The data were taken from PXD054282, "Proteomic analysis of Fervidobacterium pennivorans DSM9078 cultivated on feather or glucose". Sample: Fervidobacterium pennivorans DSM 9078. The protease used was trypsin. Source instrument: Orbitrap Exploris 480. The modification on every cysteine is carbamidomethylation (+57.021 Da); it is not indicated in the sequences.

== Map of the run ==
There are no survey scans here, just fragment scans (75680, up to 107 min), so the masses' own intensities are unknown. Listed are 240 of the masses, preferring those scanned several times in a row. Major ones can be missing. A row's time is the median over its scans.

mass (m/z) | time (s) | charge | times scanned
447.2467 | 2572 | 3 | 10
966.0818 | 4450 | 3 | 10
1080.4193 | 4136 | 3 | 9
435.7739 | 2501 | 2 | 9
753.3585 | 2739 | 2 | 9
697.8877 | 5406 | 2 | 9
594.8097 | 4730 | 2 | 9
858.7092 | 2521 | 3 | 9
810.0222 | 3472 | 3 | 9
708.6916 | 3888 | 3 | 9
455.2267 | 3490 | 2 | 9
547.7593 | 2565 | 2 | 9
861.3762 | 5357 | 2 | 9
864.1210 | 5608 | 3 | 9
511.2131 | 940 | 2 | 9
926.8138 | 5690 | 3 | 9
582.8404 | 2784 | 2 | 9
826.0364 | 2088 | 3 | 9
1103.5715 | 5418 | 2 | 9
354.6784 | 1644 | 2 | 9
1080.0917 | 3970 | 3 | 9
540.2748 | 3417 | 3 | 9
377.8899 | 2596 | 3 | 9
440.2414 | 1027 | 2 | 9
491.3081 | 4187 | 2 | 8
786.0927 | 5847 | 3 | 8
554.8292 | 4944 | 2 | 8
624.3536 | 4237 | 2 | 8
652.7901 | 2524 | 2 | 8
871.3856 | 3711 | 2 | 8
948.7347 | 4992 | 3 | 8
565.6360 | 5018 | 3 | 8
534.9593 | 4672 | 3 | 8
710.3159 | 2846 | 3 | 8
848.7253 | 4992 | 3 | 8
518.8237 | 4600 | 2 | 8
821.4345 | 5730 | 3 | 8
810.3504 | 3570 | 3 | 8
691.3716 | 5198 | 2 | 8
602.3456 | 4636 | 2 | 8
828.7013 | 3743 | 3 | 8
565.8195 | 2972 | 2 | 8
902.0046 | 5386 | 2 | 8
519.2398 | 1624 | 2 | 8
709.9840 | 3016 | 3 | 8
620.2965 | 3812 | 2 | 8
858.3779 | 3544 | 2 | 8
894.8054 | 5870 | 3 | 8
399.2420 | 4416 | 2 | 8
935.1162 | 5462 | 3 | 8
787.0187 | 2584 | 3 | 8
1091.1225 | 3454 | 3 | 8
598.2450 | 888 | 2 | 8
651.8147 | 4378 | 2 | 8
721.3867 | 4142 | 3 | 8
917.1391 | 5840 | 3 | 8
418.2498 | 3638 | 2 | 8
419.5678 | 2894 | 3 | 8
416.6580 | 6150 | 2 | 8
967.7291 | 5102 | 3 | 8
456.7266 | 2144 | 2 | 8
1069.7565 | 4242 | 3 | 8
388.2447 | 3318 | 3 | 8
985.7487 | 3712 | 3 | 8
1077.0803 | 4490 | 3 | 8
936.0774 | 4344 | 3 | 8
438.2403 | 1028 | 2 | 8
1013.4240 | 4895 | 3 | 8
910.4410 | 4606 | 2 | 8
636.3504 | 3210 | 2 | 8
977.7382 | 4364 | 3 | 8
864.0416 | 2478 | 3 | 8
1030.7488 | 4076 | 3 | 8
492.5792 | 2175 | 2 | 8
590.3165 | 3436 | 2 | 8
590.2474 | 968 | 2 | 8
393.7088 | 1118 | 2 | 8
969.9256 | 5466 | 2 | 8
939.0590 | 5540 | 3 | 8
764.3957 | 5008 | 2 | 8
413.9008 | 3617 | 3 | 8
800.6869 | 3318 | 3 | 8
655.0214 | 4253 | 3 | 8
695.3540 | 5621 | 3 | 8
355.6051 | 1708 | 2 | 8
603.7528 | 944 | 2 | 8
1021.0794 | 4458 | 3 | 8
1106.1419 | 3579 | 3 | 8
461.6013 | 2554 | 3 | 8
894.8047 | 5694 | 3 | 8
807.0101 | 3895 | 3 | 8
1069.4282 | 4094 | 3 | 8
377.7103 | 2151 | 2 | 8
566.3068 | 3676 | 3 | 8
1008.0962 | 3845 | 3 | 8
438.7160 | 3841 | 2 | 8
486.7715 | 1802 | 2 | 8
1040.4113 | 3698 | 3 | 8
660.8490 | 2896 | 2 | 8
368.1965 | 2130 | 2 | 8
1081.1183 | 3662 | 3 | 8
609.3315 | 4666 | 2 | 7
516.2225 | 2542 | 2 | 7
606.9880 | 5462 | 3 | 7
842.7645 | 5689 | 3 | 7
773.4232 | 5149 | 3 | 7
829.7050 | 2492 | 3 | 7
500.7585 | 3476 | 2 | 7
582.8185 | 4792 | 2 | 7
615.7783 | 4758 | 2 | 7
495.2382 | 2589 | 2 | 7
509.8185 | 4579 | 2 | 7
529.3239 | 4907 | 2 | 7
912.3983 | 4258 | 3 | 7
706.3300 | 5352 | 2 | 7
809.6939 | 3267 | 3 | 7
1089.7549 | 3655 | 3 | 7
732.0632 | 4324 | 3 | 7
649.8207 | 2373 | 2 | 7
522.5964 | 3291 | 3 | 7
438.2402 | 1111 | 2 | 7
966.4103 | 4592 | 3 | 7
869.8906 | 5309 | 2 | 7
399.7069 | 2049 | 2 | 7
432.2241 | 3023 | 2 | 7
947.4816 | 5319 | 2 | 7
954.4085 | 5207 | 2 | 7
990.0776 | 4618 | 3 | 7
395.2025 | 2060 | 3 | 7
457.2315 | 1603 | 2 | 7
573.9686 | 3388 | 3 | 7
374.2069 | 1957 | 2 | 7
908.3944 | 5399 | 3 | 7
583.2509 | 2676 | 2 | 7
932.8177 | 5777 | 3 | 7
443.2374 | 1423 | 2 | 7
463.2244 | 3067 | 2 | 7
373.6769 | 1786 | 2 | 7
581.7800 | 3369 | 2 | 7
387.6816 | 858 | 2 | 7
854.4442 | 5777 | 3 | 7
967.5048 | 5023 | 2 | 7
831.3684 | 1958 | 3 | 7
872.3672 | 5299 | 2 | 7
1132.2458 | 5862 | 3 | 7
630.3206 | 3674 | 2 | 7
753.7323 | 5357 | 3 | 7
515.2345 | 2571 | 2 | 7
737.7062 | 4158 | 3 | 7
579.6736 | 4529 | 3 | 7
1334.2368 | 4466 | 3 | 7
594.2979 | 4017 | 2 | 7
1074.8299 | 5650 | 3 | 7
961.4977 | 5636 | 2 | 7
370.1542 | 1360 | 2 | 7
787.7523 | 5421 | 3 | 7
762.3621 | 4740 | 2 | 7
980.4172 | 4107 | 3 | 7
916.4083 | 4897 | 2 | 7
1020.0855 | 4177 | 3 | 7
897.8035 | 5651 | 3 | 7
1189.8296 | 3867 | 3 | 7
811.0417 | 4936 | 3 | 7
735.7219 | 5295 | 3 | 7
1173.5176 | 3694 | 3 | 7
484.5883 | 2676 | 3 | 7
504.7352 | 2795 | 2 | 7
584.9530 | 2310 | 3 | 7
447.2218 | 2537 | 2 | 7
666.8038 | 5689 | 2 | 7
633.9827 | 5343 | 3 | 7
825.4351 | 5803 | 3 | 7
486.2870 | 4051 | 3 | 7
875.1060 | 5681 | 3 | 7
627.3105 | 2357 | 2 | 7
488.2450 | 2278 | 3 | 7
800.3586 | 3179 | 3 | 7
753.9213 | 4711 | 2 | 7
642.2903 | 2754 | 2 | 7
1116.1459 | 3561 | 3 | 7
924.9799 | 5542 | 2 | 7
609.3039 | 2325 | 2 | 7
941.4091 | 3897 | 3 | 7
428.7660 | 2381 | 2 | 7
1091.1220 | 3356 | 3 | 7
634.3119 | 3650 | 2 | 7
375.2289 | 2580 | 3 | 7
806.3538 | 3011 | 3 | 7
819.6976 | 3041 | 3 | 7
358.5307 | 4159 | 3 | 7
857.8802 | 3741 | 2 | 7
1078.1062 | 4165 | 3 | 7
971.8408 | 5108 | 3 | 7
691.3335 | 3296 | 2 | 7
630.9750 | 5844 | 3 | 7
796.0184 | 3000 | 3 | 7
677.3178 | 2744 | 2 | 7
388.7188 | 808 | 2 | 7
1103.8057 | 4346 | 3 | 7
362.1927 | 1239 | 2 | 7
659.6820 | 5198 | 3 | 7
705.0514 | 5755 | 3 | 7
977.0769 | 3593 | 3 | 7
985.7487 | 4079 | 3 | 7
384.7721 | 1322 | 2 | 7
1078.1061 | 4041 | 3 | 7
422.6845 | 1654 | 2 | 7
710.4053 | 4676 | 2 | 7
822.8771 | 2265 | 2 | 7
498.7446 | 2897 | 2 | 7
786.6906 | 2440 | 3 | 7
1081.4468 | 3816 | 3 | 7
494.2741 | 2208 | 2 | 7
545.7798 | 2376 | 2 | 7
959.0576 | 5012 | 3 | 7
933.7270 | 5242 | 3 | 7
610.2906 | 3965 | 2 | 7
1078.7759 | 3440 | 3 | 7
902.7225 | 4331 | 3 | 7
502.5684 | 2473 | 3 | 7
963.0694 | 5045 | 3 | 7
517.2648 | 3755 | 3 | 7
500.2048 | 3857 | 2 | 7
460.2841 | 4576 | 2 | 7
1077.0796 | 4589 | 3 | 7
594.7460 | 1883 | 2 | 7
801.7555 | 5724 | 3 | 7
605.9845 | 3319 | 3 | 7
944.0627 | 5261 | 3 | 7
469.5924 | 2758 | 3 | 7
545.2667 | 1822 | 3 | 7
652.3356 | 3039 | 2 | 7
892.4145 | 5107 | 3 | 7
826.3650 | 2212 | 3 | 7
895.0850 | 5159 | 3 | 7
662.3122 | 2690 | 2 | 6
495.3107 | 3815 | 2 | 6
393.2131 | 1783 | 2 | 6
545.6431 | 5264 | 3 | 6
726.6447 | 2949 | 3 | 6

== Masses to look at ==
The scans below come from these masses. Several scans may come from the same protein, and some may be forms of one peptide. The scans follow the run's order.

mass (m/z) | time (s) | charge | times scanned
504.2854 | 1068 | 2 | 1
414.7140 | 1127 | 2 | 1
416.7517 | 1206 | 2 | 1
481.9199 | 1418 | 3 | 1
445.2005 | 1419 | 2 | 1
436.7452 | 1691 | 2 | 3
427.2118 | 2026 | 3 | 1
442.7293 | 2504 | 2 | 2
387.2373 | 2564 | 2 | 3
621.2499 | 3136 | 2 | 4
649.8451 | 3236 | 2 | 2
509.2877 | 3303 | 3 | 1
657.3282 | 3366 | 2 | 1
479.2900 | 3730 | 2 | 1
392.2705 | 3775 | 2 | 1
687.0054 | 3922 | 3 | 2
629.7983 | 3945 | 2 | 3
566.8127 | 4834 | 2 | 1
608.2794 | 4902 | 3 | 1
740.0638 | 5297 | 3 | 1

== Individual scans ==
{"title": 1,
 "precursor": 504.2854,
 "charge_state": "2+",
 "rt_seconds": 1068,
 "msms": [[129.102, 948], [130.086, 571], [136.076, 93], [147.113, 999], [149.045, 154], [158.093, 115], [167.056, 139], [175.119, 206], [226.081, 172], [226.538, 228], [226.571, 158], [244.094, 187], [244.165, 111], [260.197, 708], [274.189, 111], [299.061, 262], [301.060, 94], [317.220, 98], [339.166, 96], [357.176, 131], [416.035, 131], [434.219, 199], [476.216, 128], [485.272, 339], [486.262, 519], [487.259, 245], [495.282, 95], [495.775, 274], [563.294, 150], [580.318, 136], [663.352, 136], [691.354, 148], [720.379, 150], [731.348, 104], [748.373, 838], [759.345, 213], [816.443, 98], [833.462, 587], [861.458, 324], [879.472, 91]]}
Fragment matches: y_1 +K (147.113); y_2 +L (260.197); y_3 +G (317.220); b_5 (563.294); b_6 +Q (691.354); b_7 +G (748.373); b_8 +L (861.458); y_1-H2O (129.102); y_1-NH3 (130.086); y_5-NH3 (485.272); b_7-NH3 (731.348); a_7 (720.379); a_8 (833.462); precursor-H2O++ (495.282); precursor-NH3++ (495.775); Imm-Y (136.076)
Ranked matches:
* RVSYGQGLK 0.98
Protein: Flavin-dependent thymidylate synthase (thyX, H9UE68)

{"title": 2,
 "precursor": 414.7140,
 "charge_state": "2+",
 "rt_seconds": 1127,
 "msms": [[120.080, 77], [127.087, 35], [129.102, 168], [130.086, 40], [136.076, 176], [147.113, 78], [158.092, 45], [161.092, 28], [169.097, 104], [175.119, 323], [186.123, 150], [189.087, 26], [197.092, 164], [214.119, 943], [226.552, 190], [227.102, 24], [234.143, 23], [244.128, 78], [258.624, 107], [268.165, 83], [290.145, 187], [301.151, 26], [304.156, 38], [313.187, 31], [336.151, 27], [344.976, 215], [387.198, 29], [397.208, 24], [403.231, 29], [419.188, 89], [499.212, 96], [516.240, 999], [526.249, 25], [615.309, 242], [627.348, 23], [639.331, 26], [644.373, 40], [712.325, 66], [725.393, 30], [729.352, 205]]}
Fragment matches: y_1 +R (175.119); y_2 +D (290.145); y_3 +E (419.188); y_4 +P (516.240); y_4++ (258.624); y_5 +V (615.309); y_6 +N (729.352); b_2 +VN (214.119); b_3 +V (313.187); y_1-NH3 (158.092); y_4-NH3 (499.212); y_6-NH3 (712.325); b_2-NH3 (197.092); a_2 (186.123); internal-PE (227.102)
Ranked matches:
* VNVPEDR 0.99
Protein: Flavin-dependent thymidylate synthase (thyX, H9UE68)

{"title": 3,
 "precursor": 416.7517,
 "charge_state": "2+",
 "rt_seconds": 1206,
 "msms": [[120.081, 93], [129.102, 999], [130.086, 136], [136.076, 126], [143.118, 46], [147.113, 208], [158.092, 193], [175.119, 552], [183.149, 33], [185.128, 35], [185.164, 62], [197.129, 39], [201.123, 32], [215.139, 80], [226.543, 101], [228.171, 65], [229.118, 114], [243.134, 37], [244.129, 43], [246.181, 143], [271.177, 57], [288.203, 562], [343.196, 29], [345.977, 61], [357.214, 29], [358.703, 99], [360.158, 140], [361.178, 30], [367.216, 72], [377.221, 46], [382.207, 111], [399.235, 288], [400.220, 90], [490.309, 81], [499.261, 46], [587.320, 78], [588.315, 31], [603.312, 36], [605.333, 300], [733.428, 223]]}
Fragment matches: y_1 +K (147.113); y_2 +V (246.181); y_3 +M (377.221); y_4 +L (490.309); y_5 +D (605.333); y_6 +K (733.428); y_6++ (367.216); b_2 +VK (228.171); b_3 +D (343.196); b_5 +LM (587.320); y_1-H2O (129.102); y_1-NH3 (130.086); y_6-NH3++ (358.703); internal-KDL (357.214); internal-DLM (360.158)
Ranked matches:
* VKDLMVK 0.99
Protein: Flavin-dependent thymidylate synthase (thyX, H9UE68)

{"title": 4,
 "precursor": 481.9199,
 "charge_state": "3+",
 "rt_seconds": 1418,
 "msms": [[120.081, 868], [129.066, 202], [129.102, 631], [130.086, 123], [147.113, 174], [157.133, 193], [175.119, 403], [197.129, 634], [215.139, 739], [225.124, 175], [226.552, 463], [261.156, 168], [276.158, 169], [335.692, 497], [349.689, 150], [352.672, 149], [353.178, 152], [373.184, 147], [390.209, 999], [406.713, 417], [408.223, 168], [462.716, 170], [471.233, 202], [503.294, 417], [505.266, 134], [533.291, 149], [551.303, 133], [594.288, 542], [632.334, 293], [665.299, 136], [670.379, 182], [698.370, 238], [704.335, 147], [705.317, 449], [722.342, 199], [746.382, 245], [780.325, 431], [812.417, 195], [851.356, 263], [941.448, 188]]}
Fragment matches: y_1 +R (175.119); y_3 +SQ (390.209); y_4 +I (503.294); y_5 +E (632.334); y_6 +N (746.382); b_5 (551.303); b_5++ (276.158); b_6 +F (698.370); b_6++ (349.689); b_7 +N (812.417); b_7++ (406.713); b_8 +E (941.448); b_8++ (471.233); y_3-NH3 (373.184); b_5-H2O (533.291); b_8-NH3++ (462.716); a_6 (670.379); Imm-F (120.081)
Ranked matches:
* HRIGSFNEISQR 0.99
Protein: Flavin-dependent thymidylate synthase (thyX, H9UE68)

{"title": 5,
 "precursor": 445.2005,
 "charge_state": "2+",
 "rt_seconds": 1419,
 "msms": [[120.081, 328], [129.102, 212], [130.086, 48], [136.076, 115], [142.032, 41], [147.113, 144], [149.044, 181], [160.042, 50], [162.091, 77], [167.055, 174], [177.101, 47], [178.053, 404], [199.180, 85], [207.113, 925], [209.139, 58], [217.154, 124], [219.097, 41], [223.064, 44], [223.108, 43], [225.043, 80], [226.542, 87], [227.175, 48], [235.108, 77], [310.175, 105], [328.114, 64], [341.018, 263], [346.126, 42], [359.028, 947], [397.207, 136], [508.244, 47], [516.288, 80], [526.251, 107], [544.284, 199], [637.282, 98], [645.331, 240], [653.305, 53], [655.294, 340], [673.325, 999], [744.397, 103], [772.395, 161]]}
Fragment matches: y_1 +K (147.113); y_2 +Y (310.175); y_3 +S (397.207); y_4 +E (526.251); y_5 +E (655.294); b_2 +SF (235.108); y_1-H2O (129.102); y_1-NH3 (130.086); y_4-H2O (508.244); y_5-H2O (637.282); a_2 (207.113); internal-EES-H2O (328.114); internal-EES (346.126); Imm-F (120.081); Imm-Y (136.076)
Ranked matches:
* SFEESYK 0.99
Protein: Flavin-dependent thymidylate synthase (thyX, H9UE68)

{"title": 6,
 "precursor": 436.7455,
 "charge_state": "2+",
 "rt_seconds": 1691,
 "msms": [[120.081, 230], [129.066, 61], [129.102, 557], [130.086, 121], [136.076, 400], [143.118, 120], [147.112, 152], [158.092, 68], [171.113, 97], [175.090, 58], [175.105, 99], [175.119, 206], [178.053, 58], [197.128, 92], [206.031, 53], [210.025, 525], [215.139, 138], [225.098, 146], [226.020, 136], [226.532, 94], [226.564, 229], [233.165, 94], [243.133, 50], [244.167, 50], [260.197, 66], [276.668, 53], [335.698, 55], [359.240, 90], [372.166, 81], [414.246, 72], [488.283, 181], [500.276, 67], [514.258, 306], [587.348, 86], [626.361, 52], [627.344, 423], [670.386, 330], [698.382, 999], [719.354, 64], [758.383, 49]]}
Fragment matches: y_1 +R (175.119); y_3 +LA (359.240); y_4 +E (488.283); b_4 (514.258); b_5 +L (627.344); b_6 +A (698.382); y_1-NH3 (158.092); a_6 (670.386)
Ranked matches:
* (+42.01)-TQLELAR 0.85
Protein: Phosphomethylpyrimidine synthase (thiC, H9UB77)

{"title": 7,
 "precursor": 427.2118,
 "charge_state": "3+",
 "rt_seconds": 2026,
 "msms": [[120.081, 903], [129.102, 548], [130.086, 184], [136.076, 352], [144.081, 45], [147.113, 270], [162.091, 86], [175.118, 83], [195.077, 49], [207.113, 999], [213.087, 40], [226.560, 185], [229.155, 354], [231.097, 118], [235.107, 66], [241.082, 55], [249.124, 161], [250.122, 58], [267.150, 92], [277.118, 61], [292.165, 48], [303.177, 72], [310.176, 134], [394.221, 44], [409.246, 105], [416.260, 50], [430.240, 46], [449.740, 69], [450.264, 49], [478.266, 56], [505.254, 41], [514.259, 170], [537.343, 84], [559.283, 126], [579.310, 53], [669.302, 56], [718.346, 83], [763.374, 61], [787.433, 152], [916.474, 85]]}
Compared with scan 5, the neutral mass is about 390.23 Da heavier. The peaks in common include scan 5's b_2, y_1 and y_2. Moved by the same mass: that scan's y_3 to 787.433 (y_6 here), y_4 to 916.474 (y_7 here).
Fragment matches: y_1 +K (147.113); y_2 +Y (310.176); y_3 +V (409.246); y_4 +K (537.343); y_6 +SY (787.433); y_6++ (394.221); y_7 +E (916.474); b_2 +SF (235.107); y_1-H2O (129.102); y_1-NH3 (130.086); y_2-H2O (292.165); y_7-H2O++ (449.740); y_8-H2O++ (514.259); a_2 (207.113); internal-FE-CO (249.124); internal-FE (277.118); internal-SYKV (478.266); Imm-F (120.081); Imm-Y (136.076)
Ranked matches:
* SFEESYKVYK 0.99
Protein: Flavin-dependent thymidylate synthase (thyX, H9UE68)

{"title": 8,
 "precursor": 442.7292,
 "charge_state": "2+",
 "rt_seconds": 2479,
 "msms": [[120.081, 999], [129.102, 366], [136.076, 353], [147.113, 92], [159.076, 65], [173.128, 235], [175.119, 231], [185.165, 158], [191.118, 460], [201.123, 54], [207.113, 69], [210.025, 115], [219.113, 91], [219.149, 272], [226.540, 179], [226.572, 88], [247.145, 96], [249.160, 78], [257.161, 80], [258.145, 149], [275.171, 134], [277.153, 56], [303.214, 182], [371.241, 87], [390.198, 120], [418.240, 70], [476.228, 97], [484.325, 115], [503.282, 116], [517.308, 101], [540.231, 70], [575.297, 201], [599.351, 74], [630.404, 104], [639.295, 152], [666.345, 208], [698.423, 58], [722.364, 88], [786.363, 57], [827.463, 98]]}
Fragment matches: y_1 +K (147.113); y_2 +Q (275.171); y_3 +D (390.198); y_4 +L (503.282); y_5 +Y (666.345); b_2 +AF (219.113); y_1-H2O (129.102); y_2-H2O (257.161); y_2-NH3 (258.145); a_2 (191.118); internal-YL-CO (249.160); internal-YL (277.153); Imm-F (120.081); Imm-Y (136.076)
Ranked matches:
* AFYLDQK 0.99
Protein: Cell division protein FtsI/penicillin-binding protein 2 (Ferpe_1430, H9UDA8)

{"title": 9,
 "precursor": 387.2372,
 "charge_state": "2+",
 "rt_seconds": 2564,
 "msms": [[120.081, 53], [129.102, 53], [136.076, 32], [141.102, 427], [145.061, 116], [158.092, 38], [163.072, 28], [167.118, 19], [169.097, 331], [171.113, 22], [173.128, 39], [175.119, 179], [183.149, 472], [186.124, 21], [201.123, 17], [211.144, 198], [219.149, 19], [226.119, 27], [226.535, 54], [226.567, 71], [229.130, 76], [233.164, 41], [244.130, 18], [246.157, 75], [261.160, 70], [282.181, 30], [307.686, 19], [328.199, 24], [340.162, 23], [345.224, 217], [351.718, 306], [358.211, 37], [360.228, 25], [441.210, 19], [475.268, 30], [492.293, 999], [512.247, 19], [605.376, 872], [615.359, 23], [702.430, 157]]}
Fragment matches: y_1 +R (175.119); y_2 +A (246.157); y_3 +V (345.224); y_4 +F (492.293); y_5 +L (605.376); y_6 +P (702.430); y_6++ (351.718); b_2 +AP (169.097); b_3 +L (282.181); y_1-NH3 (158.092); y_2-NH3 (229.130); y_3-NH3 (328.199); y_4-NH3 (475.268); a_2 (141.102); internal-VA (171.113); internal-PL-CO (183.149); internal-PL (211.144); internal-LF-CO (233.164); internal-LF (261.160); internal-PLF (358.211); internal-LFV (360.228); Imm-F (120.081)
Ranked matches:
* APLFVAR 0.99
Protein: Flavin-dependent thymidylate synthase (thyX, H9UE68)

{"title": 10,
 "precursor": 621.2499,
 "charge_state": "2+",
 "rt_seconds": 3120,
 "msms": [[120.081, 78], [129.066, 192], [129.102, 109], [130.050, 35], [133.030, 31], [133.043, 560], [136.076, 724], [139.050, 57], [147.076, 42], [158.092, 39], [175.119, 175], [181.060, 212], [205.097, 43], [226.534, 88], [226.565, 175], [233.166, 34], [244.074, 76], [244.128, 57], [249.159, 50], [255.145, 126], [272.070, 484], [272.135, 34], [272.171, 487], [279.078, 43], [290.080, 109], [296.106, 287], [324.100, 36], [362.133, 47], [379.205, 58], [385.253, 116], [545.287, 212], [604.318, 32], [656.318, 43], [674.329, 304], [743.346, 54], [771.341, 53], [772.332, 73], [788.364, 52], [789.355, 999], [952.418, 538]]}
Fragment matches: nothing assigned
Ranked matches: none found

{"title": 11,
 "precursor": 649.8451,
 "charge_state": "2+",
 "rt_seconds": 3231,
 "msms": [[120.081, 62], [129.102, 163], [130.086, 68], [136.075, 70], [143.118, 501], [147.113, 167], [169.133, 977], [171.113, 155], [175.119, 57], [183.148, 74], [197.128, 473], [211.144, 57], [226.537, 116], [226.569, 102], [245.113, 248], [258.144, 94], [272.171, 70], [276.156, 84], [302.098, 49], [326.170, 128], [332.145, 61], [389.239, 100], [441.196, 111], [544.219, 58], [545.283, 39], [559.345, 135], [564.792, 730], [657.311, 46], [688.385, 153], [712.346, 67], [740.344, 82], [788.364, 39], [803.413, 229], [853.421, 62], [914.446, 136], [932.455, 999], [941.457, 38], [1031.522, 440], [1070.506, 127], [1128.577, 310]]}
Fragment matches: y_1 +K (147.113); y_2 +E (276.156); y_3 +L (389.239); y_5 +GL (559.345); y_6 +E (688.385); y_7 +D (803.413); y_8 +E (932.455); y_9 +V (1031.522); y_10 +P (1128.577); y_10++ (564.792); b_2 +AV (171.113); b_7 (740.344); y_1-H2O (129.102); y_1-NH3 (130.086); y_2-H2O (258.144); y_8-H2O (914.446); a_2 (143.118); a_7 (712.346); internal-VP-CO (169.133); internal-VP (197.128); internal-DEG (302.098); internal-PVE (326.170); internal-PVED (441.196)
Ranked matches:
* AVPVEDEGLLEK 0.99
Protein: Flavin-dependent thymidylate synthase (thyX, H9UE68)

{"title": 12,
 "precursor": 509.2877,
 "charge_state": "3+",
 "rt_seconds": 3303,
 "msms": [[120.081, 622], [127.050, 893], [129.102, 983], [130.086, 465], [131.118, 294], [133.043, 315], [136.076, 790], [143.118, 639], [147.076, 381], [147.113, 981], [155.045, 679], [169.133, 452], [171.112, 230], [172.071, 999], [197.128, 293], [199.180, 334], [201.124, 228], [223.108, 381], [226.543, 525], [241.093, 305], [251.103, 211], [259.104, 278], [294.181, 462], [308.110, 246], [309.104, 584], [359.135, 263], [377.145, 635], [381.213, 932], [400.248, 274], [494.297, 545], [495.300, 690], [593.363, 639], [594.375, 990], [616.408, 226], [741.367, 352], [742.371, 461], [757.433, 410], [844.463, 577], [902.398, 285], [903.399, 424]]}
Relative to scan 11, this peptide measures about 227.17 Da heavier. Recurring here: scan 11's b_2 and y_1. Moved by the same mass: scan 11's y_3 to 616.408 (y_5 here).
Fragment matches: y_1 +K (147.113); y_5 (616.408); b_2 +AV (171.112); y_1-H2O (129.102); y_1-NH3 (130.086); a_2 (143.118)
Ranked matches:
* AVPVEDEGLLEKVK 0.60
Protein: Flavin-dependent thymidylate synthase (thyX, H9UE68), if the peptide is right
Further peaks fit a co-eluting peptide: GNSYVISFK (2+, m/z 507.77): b_2 (172.071); b_3 (259.104); y_2 (294.181); y_3 (381.213); y_4 (494.297); y_5 (593.363)

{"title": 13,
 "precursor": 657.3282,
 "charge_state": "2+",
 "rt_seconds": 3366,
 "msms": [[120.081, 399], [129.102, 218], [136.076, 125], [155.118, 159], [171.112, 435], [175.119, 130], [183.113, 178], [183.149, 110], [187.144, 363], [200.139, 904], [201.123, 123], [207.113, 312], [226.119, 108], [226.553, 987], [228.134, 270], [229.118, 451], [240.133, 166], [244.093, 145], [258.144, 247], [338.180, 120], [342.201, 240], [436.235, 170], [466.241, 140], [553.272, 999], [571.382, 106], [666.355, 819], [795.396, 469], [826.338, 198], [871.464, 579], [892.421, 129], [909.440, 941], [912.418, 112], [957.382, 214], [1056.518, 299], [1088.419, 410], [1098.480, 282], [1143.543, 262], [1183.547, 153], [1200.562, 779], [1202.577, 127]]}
Fragment matches: y_2 +RY (338.180); y_3 +Q (466.241); y_4 +S (553.272); y_5 +I (666.355); y_6 +E (795.396); y_7 +N (909.440); y_8 +F (1056.518); y_9 +S (1143.543); y_10 +G (1200.562); b_2 +IG (171.112); b_3 +S (258.144); y_7-NH3 (892.421); b_3-H2O (240.133); internal-IS-H2O (183.113); internal-IS (201.123); internal-NE (244.093); Imm-F (120.081); Imm-Y (136.076)
Ranked matches:
* IGSFNEISQRY 0.99
Protein: Flavin-dependent thymidylate synthase (thyX, H9UE68)

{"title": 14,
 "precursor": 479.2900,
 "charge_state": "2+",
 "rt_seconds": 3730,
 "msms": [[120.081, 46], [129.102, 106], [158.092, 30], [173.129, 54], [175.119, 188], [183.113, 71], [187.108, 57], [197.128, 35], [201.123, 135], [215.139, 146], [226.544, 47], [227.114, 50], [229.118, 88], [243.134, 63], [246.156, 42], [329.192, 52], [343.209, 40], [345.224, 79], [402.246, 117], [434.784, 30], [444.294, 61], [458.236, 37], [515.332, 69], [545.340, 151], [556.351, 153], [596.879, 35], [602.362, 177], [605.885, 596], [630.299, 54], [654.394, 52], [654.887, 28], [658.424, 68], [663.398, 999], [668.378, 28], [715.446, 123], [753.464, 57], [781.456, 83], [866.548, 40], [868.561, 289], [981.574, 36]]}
Fragment matches: y_1 +R (175.119); y_2 +A (246.156); y_3 +V (345.224); y_4 +G (402.246); y_5 +L (515.332); y_6 +S (602.362); y_7 +L (715.446); b_2 +EL (243.134); y_1-NH3 (158.092); a_2 (215.139)
Ranked matches:
* ELLSLGVAR 0.99
Protein: Flavin-dependent thymidylate synthase (thyX, H9UE68)

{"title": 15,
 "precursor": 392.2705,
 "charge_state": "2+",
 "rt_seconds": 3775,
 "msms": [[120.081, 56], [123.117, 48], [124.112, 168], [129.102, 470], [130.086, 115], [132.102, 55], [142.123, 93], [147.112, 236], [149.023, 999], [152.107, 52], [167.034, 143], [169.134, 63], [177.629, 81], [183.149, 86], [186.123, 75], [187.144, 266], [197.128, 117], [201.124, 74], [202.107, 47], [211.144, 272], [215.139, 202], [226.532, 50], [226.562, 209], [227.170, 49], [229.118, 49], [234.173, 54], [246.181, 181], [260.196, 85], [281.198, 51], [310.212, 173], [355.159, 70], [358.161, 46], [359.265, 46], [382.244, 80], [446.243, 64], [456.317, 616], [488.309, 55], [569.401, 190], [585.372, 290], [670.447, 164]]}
Fragment matches: y_1 +K (147.112); y_2 +L (260.196); y_3 +V (359.265); y_6 +PTL (670.447); b_2 +IP (211.144); y_1-H2O (129.102); y_1-NH3 (130.086); a_2 (183.149)
Ranked matches:
* IPTLVLK 0.80
Protein: Cell division protein FtsI/penicillin-binding protein 2 (Ferpe_1430, H9UDA8), if the peptide is right

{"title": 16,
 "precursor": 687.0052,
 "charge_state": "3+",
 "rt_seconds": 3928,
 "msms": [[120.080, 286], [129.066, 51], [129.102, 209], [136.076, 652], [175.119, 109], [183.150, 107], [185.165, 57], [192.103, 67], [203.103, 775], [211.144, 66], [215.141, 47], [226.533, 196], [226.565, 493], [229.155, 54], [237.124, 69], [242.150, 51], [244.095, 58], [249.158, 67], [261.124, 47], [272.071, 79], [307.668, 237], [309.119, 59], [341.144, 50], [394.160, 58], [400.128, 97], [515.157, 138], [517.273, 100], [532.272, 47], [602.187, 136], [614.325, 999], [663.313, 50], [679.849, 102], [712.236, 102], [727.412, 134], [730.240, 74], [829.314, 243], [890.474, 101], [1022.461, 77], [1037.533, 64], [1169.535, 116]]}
Fragment matches: y_1 +R (175.119); y_4 +ENV (517.273); y_5 +P (614.325); y_5++ (307.668); y_6 +I (727.412); y_7 +Y (890.474); y_8 +F (1037.533); b_3 +YTE (394.160); b_8 (1022.461); b_9 +F (1169.535); a_2 (237.124); internal-IP-CO (183.150); internal-IP (211.144); internal-PEN (341.144); Imm-F (120.080); Imm-Y (136.076)
Ranked matches:
* YTEIKEEEFYIPENVR 0.90
Protein: Flavin-dependent thymidylate synthase (thyX, H9UE68)

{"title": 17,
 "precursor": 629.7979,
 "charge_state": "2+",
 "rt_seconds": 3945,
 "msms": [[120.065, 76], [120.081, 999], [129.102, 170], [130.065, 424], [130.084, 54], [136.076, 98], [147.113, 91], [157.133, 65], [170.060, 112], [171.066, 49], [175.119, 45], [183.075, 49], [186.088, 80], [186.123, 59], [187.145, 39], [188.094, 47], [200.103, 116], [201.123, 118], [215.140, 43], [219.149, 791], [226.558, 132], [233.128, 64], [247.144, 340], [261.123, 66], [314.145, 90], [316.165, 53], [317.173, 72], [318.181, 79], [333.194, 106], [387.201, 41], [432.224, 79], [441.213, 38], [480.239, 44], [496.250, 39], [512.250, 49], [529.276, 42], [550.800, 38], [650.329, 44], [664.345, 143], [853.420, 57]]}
Fragment matches: y_1 +K (147.113); y_3 +GN (318.181); y_4 +N (432.224); b_2 +IM(+15.99) (261.123); y_1-H2O (129.102); y_1-NH3 (130.084); b_5-CH4SO (529.276); a_2 (233.128); Imm-F (120.081)
Ranked matches:
* IM(+15.99)NAFSFNGNK 0.45
Protein: LegC family aminotransferase (ENT78_01235, A0A7V4KBX3), if the peptide is right

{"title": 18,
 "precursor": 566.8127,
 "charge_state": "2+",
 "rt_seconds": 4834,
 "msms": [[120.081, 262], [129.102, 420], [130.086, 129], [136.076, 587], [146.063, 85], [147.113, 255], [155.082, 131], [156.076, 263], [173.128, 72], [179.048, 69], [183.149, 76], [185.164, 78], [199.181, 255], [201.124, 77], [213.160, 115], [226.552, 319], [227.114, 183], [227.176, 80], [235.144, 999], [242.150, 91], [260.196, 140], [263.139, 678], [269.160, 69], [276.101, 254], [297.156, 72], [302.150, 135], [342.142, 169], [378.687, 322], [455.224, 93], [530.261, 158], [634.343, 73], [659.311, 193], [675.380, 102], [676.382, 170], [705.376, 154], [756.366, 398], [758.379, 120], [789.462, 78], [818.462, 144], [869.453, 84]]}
Fragment matches: y_1 +K (147.113); y_2 +I (260.196); y_5 +GWM (634.343); y_6 +A (705.376); y_7 +I (818.462); y_1-H2O (129.102); y_1-NH3 (130.086); b_4-H2O (297.156)
Ranked matches:
* GGSIIAGWMIK 0.90
Protein: Phosphomethylpyrimidine synthase (thiC, H9UB77)

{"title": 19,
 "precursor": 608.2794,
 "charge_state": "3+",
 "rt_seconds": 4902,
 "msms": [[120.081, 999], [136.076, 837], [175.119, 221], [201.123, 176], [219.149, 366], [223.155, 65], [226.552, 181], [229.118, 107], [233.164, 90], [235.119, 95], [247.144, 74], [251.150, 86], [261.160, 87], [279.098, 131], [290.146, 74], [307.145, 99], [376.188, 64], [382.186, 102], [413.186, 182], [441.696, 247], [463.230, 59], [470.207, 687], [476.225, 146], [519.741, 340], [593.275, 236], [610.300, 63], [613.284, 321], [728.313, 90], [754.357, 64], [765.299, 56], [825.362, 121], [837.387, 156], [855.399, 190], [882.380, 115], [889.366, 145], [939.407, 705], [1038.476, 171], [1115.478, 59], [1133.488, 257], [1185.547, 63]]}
Fragment matches: nothing assigned
Ranked matches: unassigned

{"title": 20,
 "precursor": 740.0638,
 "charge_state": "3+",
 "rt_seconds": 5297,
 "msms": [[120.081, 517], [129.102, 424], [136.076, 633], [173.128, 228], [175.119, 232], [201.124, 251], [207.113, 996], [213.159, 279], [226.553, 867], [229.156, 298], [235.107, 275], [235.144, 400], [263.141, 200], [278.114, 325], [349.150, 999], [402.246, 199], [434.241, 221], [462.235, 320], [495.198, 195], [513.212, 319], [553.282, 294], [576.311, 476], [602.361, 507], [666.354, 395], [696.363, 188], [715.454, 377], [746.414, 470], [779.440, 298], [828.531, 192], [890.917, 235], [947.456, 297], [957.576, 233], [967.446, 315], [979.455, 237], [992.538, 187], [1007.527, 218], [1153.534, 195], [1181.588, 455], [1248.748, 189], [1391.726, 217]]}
Against scan 14, this peptide measures about 1260.60 Da heavier. The peaks in common include scan 14's y_1, y_4, y_6 and y_7.
Fragment matches: y_1 +R (175.119); y_4 +GVA (402.246); y_6 +SL (602.361); y_7 +L (715.454); y_8 +L (828.531); y_9 +E (957.576); y_11 +YK (1248.748); y_17++ (992.538); b_2 +SF (235.107); a_2 (207.113); Imm-F (120.081); Imm-Y (136.076)
Ranked matches:
* SFDESYKIYKELLSLGVAR 0.55
* SFEESYKVYKELLSLGVAR 0.35
The fragments do not clearly separate these candidates.

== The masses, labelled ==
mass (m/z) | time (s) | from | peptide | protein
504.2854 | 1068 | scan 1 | RVSYGQGLK | thyX
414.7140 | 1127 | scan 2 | VNVPEDR | thyX
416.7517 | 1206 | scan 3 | VKDLMVK | thyX
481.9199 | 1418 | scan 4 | HRIGSFNEISQR | thyX
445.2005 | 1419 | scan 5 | SFEESYK | thyX
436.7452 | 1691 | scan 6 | (+42.01)-TQLELAR | thiC
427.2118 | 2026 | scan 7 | SFEESYKVYK | thyX
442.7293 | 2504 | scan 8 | AFYLDQK | Cell division protein FtsI/penicillin-binding protein 2 (H9UDA8)
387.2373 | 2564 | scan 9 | APLFVAR | thyX
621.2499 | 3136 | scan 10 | no label | -
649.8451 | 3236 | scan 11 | AVPVEDEGLLEK | thyX
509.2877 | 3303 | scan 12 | AVPVEDEGLLEKVK (uncertain) | thyX, if the peptide is right
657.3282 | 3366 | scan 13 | IGSFNEISQRY | thyX
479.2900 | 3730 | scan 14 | ELLSLGVAR | thyX
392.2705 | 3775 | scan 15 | IPTLVLK (uncertain) | Cell division protein FtsI/penicillin-binding protein 2 (H9UDA8), if the peptide is right
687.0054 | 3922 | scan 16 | YTEIKEEEFYIPENVR | thyX
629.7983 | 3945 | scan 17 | IM(+15.99)NAFSFNGNK (only a guess) | LegC family aminotransferase (A0A7V4KBX3), if the peptide is right
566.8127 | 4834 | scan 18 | GGSIIAGWMIK | thiC
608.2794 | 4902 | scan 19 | no label | -
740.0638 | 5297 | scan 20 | SFDESYKIYKELLSLGVAR (uncertain) | -

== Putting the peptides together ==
- Scans 1, 2, 3, 4, 5, 7, 9, 11, 13, 14 and 16: 11 peptides of Flavin-dependent thymidylate synthase (thyX, H9UE68). These scans cover residues 46-54, 86-92, 97-131 and 134-171 of its 245 residues. Scan 12 may belong here too.
- Scans 6 and 18: 2 peptides of Phosphomethylpyrimidine synthase (thiC, H9UB77). These scans cover residues 2-8 and 187-197 of its 427 residues.